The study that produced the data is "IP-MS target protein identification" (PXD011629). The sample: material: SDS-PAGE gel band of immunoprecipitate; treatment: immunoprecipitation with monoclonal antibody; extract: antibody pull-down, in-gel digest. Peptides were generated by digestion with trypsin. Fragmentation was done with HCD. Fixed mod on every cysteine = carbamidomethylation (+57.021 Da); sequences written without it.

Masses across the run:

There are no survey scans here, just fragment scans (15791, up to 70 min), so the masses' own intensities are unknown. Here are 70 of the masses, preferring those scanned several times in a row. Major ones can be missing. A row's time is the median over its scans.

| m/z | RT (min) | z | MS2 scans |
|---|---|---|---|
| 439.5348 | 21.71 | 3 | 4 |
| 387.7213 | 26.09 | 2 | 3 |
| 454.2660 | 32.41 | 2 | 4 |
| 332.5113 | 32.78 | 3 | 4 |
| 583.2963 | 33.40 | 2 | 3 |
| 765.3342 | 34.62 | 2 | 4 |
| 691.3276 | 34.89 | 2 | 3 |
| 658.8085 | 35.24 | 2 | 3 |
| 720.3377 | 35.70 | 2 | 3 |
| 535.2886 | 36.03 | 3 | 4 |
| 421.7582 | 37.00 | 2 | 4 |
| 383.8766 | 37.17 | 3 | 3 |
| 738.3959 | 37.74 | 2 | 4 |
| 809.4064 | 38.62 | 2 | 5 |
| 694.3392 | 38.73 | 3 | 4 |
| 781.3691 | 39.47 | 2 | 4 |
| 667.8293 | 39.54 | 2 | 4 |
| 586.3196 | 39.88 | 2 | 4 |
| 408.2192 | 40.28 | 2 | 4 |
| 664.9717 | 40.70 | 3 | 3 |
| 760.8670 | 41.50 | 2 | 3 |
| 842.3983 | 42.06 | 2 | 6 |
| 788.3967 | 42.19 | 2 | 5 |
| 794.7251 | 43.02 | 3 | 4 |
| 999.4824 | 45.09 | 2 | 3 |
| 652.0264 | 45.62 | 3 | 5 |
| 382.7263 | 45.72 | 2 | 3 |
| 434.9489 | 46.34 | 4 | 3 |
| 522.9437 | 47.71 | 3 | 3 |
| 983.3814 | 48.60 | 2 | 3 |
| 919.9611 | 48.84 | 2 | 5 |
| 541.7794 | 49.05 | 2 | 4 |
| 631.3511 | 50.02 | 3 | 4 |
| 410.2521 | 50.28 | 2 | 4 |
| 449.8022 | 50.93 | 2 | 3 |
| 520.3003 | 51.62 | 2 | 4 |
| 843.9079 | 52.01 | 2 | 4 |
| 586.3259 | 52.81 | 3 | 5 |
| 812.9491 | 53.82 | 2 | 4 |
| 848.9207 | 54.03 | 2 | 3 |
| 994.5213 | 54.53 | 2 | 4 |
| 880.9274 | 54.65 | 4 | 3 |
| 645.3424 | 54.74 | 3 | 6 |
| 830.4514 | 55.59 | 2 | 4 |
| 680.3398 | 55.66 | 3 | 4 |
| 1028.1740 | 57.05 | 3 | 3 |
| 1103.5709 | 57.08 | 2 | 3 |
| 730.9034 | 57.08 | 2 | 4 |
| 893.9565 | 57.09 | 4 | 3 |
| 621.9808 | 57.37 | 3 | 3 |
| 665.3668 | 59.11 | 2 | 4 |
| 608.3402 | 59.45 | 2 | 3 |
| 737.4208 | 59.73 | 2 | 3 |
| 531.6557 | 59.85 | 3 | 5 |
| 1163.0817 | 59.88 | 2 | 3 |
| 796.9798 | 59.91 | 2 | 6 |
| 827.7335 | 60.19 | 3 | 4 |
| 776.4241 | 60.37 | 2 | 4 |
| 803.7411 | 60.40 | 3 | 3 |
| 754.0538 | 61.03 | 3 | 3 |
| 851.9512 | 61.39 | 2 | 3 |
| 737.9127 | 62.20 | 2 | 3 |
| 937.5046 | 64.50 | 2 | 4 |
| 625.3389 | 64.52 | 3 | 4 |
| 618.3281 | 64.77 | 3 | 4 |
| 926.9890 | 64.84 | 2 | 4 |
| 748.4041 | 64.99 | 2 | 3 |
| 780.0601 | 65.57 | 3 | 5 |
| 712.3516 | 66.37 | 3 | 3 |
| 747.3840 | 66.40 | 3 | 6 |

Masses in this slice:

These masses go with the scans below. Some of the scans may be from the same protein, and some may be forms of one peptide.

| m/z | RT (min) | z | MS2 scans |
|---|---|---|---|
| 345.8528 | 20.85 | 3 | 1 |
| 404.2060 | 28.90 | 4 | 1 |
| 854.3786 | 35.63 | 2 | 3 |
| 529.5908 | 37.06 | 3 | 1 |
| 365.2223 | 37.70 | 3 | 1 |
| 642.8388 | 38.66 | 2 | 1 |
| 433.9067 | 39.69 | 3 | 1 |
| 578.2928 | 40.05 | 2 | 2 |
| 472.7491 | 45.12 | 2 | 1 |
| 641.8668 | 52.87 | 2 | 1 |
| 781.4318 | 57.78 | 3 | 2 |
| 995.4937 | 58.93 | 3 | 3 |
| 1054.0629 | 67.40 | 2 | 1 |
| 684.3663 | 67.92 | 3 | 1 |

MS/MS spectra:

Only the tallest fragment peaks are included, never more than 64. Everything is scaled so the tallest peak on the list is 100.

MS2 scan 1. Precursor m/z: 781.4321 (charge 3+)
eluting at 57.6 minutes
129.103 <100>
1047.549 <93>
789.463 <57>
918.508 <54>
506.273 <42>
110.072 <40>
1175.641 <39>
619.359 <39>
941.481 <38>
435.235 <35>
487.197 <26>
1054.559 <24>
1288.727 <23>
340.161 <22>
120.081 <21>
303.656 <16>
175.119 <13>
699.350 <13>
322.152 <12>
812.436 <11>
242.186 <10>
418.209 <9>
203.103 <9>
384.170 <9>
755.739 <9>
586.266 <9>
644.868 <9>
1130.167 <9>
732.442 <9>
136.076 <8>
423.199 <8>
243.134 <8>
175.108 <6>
Annotation: {"Imm-H": 110.072, "Imm-Y": 136.076, "a2": 175.108, "y1": 175.119, "b2": 203.103, "int IK": 242.186, "int LE": 243.134, "b3-H2O": 322.152, "b3": 340.161, "int HM[+15.9949]V": 384.170, "y3-NH3": 418.209, "b4-CH4SO": 423.199, "y3": 435.235, "b4": 487.197, "y4": 506.273, "b5": 586.266, "y5": 619.359, "y11++": 644.868, "b6": 699.350, "y6": 732.442, "y7": 789.463, "b7": 812.436, "y8": 918.508, "b8": 941.481, "y9": 1047.549, "b9": 1054.559, "y10": 1175.641, "y11": 1288.727}
Best match: TTHM[+15.9949]VLLEIIKEEGLLAPYR (99%)
Source protein: Peroxisomal membrane protein PMP34 (SLC25A17, O43808, Homo sapiens)

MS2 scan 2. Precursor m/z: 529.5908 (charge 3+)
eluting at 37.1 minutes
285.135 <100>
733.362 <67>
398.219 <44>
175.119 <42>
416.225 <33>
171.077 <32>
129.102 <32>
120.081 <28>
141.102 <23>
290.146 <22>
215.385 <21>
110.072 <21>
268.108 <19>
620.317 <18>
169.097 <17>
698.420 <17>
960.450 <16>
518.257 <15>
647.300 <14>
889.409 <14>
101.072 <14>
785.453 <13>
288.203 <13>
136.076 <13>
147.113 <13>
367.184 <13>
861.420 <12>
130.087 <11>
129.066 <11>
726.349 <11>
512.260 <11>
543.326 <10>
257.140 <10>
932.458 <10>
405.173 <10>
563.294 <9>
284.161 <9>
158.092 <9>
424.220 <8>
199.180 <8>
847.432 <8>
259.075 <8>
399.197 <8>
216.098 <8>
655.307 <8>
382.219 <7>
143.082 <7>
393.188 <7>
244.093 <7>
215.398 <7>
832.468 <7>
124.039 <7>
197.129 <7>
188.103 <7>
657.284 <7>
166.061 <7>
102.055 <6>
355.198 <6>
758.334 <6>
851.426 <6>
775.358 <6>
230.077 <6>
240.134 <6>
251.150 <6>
Annotation: none made
Best match: not identified

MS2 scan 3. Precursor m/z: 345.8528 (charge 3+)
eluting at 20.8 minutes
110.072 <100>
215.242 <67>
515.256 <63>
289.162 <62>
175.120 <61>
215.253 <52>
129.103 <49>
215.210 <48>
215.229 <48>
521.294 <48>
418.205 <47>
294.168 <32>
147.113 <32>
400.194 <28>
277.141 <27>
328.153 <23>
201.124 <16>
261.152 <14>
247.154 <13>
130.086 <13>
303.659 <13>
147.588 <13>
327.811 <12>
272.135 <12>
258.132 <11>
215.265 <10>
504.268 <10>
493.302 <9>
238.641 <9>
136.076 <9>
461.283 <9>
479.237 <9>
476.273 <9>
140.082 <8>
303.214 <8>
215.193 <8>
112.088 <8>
Annotation: {"Imm-H": 110.072, "Imm-R-NH3": 112.088, "b2++": 147.588, "y1": 175.120, "y4++": 258.132, "b4++": 261.152, "y2-NH3": 272.135, "b2-NH3": 277.141, "y2": 289.162, "b2": 294.168, "y3-H2O": 400.194, "y3": 418.205, "a4": 493.302, "b4-NH3": 504.268, "y4": 515.256, "b4": 521.294}
Best match: HRLNPENR (99%)
Source protein: Peroxisomal membrane protein PMP34 (SLC25A17, O43808, Homo sapiens)

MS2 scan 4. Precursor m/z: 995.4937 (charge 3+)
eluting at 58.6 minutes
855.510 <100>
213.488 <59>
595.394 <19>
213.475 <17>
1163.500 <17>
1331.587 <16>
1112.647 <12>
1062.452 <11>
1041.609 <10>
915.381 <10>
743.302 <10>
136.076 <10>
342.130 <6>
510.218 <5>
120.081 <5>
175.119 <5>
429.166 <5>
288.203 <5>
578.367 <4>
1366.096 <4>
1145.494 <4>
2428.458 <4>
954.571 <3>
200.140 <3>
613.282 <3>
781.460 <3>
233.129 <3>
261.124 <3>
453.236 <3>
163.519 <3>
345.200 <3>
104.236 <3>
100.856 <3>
Annotation: {"Imm-F": 120.081, "Imm-Y": 136.076, "y1": 175.119, "int PY-CO": 233.129, "int PY": 261.124, "y2": 288.203, "int PED": 342.130, "int PAPED": 510.218, "y5-NH3": 578.367, "y5": 595.394, "int PEDSLA": 613.282, "b6": 743.302, "y7": 855.510, "b8": 915.381, "y8": 954.571, "y9": 1041.609, "b9": 1062.452, "y10": 1112.647, "b10-H2O": 1145.494, "b10": 1163.500, "b12": 1331.587}
Best match: HEEEAFTAFTPAPEDSLASVPYPPLLR (90%)
Source protein: Small ribosomal subunit protein mS34 (MRPS34, P82930, Homo sapiens)

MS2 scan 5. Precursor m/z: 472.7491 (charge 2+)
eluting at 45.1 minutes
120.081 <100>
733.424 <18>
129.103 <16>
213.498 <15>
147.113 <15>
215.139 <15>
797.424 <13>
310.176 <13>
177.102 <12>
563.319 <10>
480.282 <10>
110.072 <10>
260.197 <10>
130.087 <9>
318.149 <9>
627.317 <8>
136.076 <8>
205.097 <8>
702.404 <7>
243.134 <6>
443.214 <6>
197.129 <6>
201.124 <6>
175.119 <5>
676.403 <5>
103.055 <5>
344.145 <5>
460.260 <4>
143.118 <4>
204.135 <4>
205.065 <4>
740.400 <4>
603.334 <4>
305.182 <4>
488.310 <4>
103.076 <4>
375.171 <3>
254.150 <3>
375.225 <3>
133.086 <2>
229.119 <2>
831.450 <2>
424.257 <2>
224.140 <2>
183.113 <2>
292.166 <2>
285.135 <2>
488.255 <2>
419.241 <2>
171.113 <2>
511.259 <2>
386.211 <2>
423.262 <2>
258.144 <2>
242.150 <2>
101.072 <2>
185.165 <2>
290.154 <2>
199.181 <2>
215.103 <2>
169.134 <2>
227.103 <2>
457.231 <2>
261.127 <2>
Annotation: {"Imm-F": 120.081, "y1-H2O": 129.103, "y1-NH3": 130.087, "Imm-Y": 136.076, "int GI-CO": 143.118, "y1": 147.113, "int GI": 171.113, "a2": 177.102, "int M[+15.9949]G": 205.065, "b2": 205.097, "int IM[+15.9949]": 261.127, "y2-H2O": 292.166, "y2": 310.176, "int GIM[+15.9949]": 318.149, "int GIM[+15.9949]G": 375.171, "y3": 423.262, "y4": 480.282, "y5-CH4SO": 563.319, "y5": 627.317, "y6-CH4SO": 676.403, "y7-CH4SO": 733.424, "y6": 740.400, "y7": 797.424}
Best match: FGIM[+15.9949]GLYK (99%)
Source protein: Peroxisomal membrane protein PMP34 (SLC25A17, O43808, Homo sapiens)

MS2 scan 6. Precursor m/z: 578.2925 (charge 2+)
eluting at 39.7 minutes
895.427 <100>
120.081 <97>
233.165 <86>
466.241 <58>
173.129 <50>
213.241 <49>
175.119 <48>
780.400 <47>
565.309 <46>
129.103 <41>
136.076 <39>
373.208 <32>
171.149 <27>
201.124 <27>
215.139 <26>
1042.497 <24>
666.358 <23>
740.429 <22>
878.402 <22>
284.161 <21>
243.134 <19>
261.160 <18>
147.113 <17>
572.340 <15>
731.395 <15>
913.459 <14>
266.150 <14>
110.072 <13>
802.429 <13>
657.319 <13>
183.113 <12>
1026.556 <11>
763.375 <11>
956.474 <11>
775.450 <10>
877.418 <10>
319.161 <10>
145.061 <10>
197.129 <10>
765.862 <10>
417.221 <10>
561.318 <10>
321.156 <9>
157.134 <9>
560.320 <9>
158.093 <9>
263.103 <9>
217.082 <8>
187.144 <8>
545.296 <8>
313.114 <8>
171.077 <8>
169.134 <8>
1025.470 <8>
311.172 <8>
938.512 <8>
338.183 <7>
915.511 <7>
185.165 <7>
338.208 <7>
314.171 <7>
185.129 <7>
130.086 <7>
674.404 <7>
Annotation: {"Imm-F": 120.081, "Imm-Y": 136.076, "y1-NH3": 158.093, "int TV-CO": 173.129, "y1": 175.119, "int TV-H2O": 183.113, "int TV": 201.124, "a2": 233.165, "b2": 261.160, "int FD": 263.103, "y2-NH3": 321.156, "y2": 338.183, "y4": 466.241, "y5": 565.309, "y6": 666.358, "y7-NH3": 763.375, "y7": 780.400, "y8-H2O": 877.418, "y8-NH3": 878.402, "y8": 895.427, "y9-NH3": 1025.470, "y9": 1042.497}
Best match: LFDNTVGAYR (99%)
Source protein: Transmembrane protein 223 (TMEM223, A0PJW6, Homo sapiens)

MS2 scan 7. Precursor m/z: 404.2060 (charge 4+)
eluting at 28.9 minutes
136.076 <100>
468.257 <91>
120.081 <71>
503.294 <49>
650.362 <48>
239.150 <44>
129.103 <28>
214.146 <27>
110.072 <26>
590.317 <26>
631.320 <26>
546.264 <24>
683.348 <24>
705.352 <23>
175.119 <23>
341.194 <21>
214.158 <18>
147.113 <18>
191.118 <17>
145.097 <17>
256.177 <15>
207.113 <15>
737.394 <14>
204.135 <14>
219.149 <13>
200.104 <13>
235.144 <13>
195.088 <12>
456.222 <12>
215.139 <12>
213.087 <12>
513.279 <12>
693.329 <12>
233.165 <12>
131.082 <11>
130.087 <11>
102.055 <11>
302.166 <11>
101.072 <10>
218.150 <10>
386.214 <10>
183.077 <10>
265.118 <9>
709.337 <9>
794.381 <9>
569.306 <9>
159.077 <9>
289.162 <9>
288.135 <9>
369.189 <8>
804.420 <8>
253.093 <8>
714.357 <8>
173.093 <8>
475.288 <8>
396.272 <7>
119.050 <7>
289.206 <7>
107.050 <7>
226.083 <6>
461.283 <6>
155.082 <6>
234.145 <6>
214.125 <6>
Annotation: {"Imm-Q": 101.072, "Imm-H": 110.072, "b2-NH3++": 120.081, "y1-H2O": 129.103, "y1-NH3": 130.087, "Imm-Y": 136.076, "int TA-CO": 145.097, "y1": 147.113, "int TA-H2O": 155.082, "int TA": 173.093, "int HG": 195.088, "int AQ": 200.104, "y2": 204.135, "int PD": 213.087, "b2-NH3": 239.150, "int DH": 253.093, "b2": 256.177, "int YT": 265.118, "y3": 341.194, "int RPD": 369.189, "y4": 456.222, "b4": 468.257, "y5": 569.306, "b5": 631.320, "y6": 683.348, "b6-H2O": 714.357, "y7-NH3": 794.381}
Best match: VRPDYTAQNLDHGK (99%)
Source protein: Small ribosomal subunit protein mS34 (MRPS34, P82930, Homo sapiens)

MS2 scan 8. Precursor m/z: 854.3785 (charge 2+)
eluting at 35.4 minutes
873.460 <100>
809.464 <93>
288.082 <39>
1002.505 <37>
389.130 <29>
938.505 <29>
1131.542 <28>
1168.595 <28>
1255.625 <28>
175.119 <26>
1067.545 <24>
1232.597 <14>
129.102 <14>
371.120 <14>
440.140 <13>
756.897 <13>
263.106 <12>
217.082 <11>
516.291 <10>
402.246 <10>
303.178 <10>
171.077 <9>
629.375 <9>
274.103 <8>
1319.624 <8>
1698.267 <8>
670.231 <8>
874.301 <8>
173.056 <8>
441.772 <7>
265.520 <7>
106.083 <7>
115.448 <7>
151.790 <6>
Annotation: {"b2": 173.056, "y1": 175.119, "int DT": 217.082, "int GDT": 274.103, "b3": 288.082, "y2": 303.178, "b4-H2O": 371.120, "b4": 389.130, "y3": 402.246, "y4": 516.291, "y5": 629.375, "y7-CH4SO": 809.464, "y7": 873.460, "y8-CH4SO": 938.505, "y8": 1002.505, "y9-CH4SO": 1067.545, "y9": 1131.542, "y10-CH4SO": 1168.595, "y10": 1232.597, "y11-CH4SO": 1255.625, "y11": 1319.624}
Best match: N[+0.9840]GDTSTEEPM[+15.9949]LNVQR (95%)
Source protein: Small ribosomal subunit protein mS34 (MRPS34, P82930, Homo sapiens)

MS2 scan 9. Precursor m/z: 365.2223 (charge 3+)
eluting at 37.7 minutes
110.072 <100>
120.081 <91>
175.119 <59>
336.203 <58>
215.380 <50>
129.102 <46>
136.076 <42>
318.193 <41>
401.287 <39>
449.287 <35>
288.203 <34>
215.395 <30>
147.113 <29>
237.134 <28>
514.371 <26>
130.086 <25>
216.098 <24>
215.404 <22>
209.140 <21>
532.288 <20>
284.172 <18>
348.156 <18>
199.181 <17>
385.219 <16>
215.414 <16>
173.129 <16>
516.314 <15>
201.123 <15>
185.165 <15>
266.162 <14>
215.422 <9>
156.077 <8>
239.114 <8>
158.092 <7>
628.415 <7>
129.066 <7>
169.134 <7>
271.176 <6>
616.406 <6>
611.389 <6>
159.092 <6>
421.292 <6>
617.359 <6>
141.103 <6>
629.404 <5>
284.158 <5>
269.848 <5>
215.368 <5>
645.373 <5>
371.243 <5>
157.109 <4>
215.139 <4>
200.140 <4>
Annotation: {"Imm-H": 110.072, "Imm-F": 120.081, "y1-H2O": 129.102, "y1-NH3": 130.086, "y1": 147.113, "a2": 209.140, "b2": 237.134, "int TH": 239.114, "y2-H2O": 266.162, "y2": 284.172, "b3-H2O": 318.193, "b3": 336.203, "y3": 385.219, "a4": 421.292, "b4": 449.287, "y4": 532.288, "y5": 645.373}
Best match: HVVILFTHK (99%)
Source protein: GTPase IMAP family member 5 (GIMAP5, Q96F15, Homo sapiens)

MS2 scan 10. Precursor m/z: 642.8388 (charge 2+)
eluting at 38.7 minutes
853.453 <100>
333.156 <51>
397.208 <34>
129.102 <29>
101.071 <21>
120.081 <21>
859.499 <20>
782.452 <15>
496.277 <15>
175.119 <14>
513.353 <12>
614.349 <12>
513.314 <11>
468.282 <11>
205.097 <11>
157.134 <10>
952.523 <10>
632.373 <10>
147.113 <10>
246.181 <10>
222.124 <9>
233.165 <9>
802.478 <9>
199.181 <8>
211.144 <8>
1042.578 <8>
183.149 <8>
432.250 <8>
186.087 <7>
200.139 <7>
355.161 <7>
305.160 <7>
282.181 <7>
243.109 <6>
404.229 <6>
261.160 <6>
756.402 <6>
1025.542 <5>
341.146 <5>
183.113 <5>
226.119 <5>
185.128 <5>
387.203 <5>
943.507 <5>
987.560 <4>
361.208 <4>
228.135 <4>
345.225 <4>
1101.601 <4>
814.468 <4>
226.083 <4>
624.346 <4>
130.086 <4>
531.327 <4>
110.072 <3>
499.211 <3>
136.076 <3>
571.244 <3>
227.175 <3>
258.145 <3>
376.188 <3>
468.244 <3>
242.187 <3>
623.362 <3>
Annotation: {"Imm-Q": 101.071, "Imm-F": 120.081, "y1": 175.119, "b2": 205.097, "int PAG": 226.119, "a3": 305.160, "b3": 333.156, "int PDQ": 341.146, "y3": 345.225, "y5": 513.314, "y6-NH3": 624.346, "y7": 756.402, "y8": 853.453, "y9": 952.523}
Best match: FGQVPDQPAGLR (99%)
Source protein: Guanine nucleotide-exchange factor SEC12 (PREB, Q9HCU5, Homo sapiens)
Probable co-eluting peptide: KLVESLPQEIK, 2+, precursor 642.38. Ions: y1 147.113, b2 242.187, y5 614.349, y7 814.468, y8 943.507, y9 1042.578

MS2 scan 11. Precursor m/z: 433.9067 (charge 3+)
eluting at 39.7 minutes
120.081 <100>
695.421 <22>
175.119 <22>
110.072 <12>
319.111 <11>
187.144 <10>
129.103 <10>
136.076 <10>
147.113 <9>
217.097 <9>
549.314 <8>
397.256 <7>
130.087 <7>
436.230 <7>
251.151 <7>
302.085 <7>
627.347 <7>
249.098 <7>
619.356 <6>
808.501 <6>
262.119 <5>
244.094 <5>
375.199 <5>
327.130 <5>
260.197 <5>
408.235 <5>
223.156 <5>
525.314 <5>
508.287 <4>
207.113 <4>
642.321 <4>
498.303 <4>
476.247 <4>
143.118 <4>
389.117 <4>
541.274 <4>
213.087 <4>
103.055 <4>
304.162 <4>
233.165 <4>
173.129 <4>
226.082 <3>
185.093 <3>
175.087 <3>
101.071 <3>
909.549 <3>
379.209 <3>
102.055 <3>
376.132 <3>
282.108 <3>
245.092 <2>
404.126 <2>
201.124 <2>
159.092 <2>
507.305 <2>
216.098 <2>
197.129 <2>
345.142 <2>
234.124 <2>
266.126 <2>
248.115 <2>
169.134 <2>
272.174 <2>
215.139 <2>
Annotation: {"Imm-Q": 101.071, "Imm-E": 102.055, "Imm-H": 110.072, "Imm-F": 120.081, "y1-H2O": 129.103, "y1-NH3": 130.087, "y1": 147.113, "int TI-CO": 187.144, "int TI-H2O": 197.129, "int TI": 215.139, "int NE-CO": 216.098, "int HI-CO": 223.156, "int NE-H2O": 226.082, "a2": 234.124, "int NE": 244.094, "b2-NH3": 245.092, "int HI": 251.151, "y2": 260.197, "b2": 262.119, "int QH": 266.126, "int NET-H2O": 327.130, "int NET": 345.142, "int LQH": 379.209, "y3": 397.256, "int GLQH": 436.230, "y4-H2O": 507.305, "y4-NH3": 508.287, "y4": 525.314, "y6": 695.421, "y7": 808.501, "y8": 909.549}
Best match: FNETIGLQHIK (99%)
Source protein: CDP-diacylglycerol--glycerol-3-phosphate 3-phosphatidyltransferase, mitochondrial (PGS1, Q32NB8, Homo sapiens)

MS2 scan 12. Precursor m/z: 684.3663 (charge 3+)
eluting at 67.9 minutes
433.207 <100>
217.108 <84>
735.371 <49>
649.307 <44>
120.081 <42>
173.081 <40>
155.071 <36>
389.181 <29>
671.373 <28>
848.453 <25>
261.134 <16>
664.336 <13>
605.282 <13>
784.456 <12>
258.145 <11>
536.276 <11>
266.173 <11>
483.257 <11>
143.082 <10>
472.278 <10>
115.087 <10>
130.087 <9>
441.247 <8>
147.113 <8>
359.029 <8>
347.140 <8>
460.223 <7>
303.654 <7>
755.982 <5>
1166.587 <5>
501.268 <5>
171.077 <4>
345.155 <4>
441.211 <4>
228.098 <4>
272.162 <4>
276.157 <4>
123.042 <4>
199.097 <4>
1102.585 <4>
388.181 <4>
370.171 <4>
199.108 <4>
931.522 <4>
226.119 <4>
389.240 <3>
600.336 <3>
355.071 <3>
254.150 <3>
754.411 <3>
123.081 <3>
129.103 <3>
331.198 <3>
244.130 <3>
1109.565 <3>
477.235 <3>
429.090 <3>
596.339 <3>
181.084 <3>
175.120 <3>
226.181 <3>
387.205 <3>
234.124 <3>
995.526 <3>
Annotation: {"a2": 115.087, "Imm-F": 120.081, "y1-H2O": 129.103, "y1-NH3": 130.087, "b2": 143.082, "y1": 147.113, "b3-H2O": 226.119, "b3": 244.130, "int LSA-H2O": 254.150, "y2-H2O": 258.145, "int LSA": 272.162, "y2": 276.157, "int AQM[+15.9949]": 347.140, "b5-H2O": 370.171, "b5": 388.181, "y3": 389.240, "int LAQM[+15.9949]": 460.223, "y4-CH4SO": 472.278, "b6-H2O": 483.257, "b6": 501.268, "y4": 536.276, "b7-H2O": 596.339, "y5-CH4SO": 600.336, "y5": 664.336, "y6-CH4SO": 671.373, "y6": 735.371, "b9-H2O": 754.411, "y7-CH4SO": 784.456, "y7": 848.453, "y8-CH4SO": 931.522, "y8": 995.526, "y10-CH4SO": 1102.585, "y9": 1109.565, "y10": 1166.587}
Best match: AATSGILSALGNFLAQM[+15.9949]IEK (99%)
Source protein: Peroxisomal membrane protein 2 (PXMP2, Q9NR77, Homo sapiens)

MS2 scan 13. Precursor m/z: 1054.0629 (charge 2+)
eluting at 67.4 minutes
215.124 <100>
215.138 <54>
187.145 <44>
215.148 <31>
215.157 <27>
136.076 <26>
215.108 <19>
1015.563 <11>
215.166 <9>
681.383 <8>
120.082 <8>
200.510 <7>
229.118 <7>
Annotation: {"Imm-Y": 136.076, "a2": 187.145, "b2": 215.138, "y8": 1015.563}
Best match: ITSAYNTDILLSHLNYLR (60%)
Source protein: Fli-1 proto-oncogene, ETS transcription factor-related sequence isoform X1 (fli1rs, A0A8M3ATP1, Danio rerio), if the peptide is right

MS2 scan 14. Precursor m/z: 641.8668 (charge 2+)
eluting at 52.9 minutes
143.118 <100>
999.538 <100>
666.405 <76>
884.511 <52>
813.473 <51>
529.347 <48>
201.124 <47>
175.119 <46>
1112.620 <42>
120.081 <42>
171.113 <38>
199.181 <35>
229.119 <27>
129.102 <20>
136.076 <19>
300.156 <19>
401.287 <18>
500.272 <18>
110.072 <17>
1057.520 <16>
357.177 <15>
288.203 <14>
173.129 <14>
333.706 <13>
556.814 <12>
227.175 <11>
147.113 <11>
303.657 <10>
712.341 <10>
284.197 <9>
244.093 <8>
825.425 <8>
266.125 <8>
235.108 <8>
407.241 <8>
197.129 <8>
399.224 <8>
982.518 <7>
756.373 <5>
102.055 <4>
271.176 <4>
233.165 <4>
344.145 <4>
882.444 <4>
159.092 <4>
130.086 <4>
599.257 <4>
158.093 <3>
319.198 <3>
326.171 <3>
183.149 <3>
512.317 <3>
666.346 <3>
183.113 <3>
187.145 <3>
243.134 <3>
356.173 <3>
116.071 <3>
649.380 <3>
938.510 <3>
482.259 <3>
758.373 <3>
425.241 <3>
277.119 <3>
Annotation: {"Imm-H": 110.072, "Imm-F": 120.081, "a2": 143.118, "y1-NH3": 158.093, "b2": 171.113, "y1": 175.119, "int II-CO": 199.181, "int ID-CO": 201.124, "int II": 227.175, "int ID": 229.119, "int HQ": 266.125, "y2-NH3": 271.176, "b3": 284.197, "y2": 288.203, "int IDA": 300.156, "y5++": 333.706, "int AFH": 356.173, "b4": 399.224, "y3": 401.287, "y6++": 407.241, "y8++": 500.272, "y4-NH3": 512.317, "y4": 529.347, "y9++": 556.814, "y5-NH3": 649.380, "y5": 666.405, "y6": 813.473, "b8": 882.444, "y7": 884.511, "y8-NH3": 982.518, "y8": 999.538, "y9": 1112.620}
Best match: GIIDAFHQIIR (99%)
Source protein: Peroxisomal membrane protein PMP34 (SLC25A17, O43808, Homo sapiens)

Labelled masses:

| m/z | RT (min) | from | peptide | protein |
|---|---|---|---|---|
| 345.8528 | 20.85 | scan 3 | HRLNPENR | SLC25A17 |
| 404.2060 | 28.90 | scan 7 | VRPDYTAQNLDHGK | MRPS34 |
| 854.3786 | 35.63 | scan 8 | N[+0.9840]GDTSTEEPM[+15.9949]LNVQR | MRPS34 |
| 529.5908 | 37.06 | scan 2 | not assigned | - |
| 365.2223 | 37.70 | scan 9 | HVVILFTHK | GIMAP5 |
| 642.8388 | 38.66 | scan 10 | FGQVPDQPAGLR | PREB |
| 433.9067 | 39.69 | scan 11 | FNETIGLQHIK | PGS1 |
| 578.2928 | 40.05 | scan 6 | LFDNTVGAYR | TMEM223 |
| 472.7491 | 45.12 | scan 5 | FGIM[+15.9949]GLYK | SLC25A17 |
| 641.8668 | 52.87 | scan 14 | GIIDAFHQIIR | SLC25A17 |
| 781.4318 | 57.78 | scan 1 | TTHM[+15.9949]VLLEIIKEEGLLAPYR | SLC25A17 |
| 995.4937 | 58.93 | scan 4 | HEEEAFTAFTPAPEDSLASVPYPPLLR | MRPS34 |
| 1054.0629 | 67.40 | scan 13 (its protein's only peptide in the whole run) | ITSAYNTDILLSHLNYLR (uncertain) | fli1rs, if the peptide is right (rests on one peptide) |
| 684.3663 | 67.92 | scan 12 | AATSGILSALGNFLAQM[+15.9949]IEK | PXMP2 |

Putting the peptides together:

- Scans 1, 3, 5 and 14: 4 peptides of Peroxisomal membrane protein PMP34 (SLC25A17, O43808, Homo sapiens). These scans cover residues 47-66, 148-158, 235-242 and 261-268 of its 307 residues.
- Scans 4, 7 and 8: 3 peptides of Small ribosomal subunit protein mS34 (MRPS34, P82930, Homo sapiens). These scans cover residues 100-113, 145-171 and 181-195 of its 218 residues.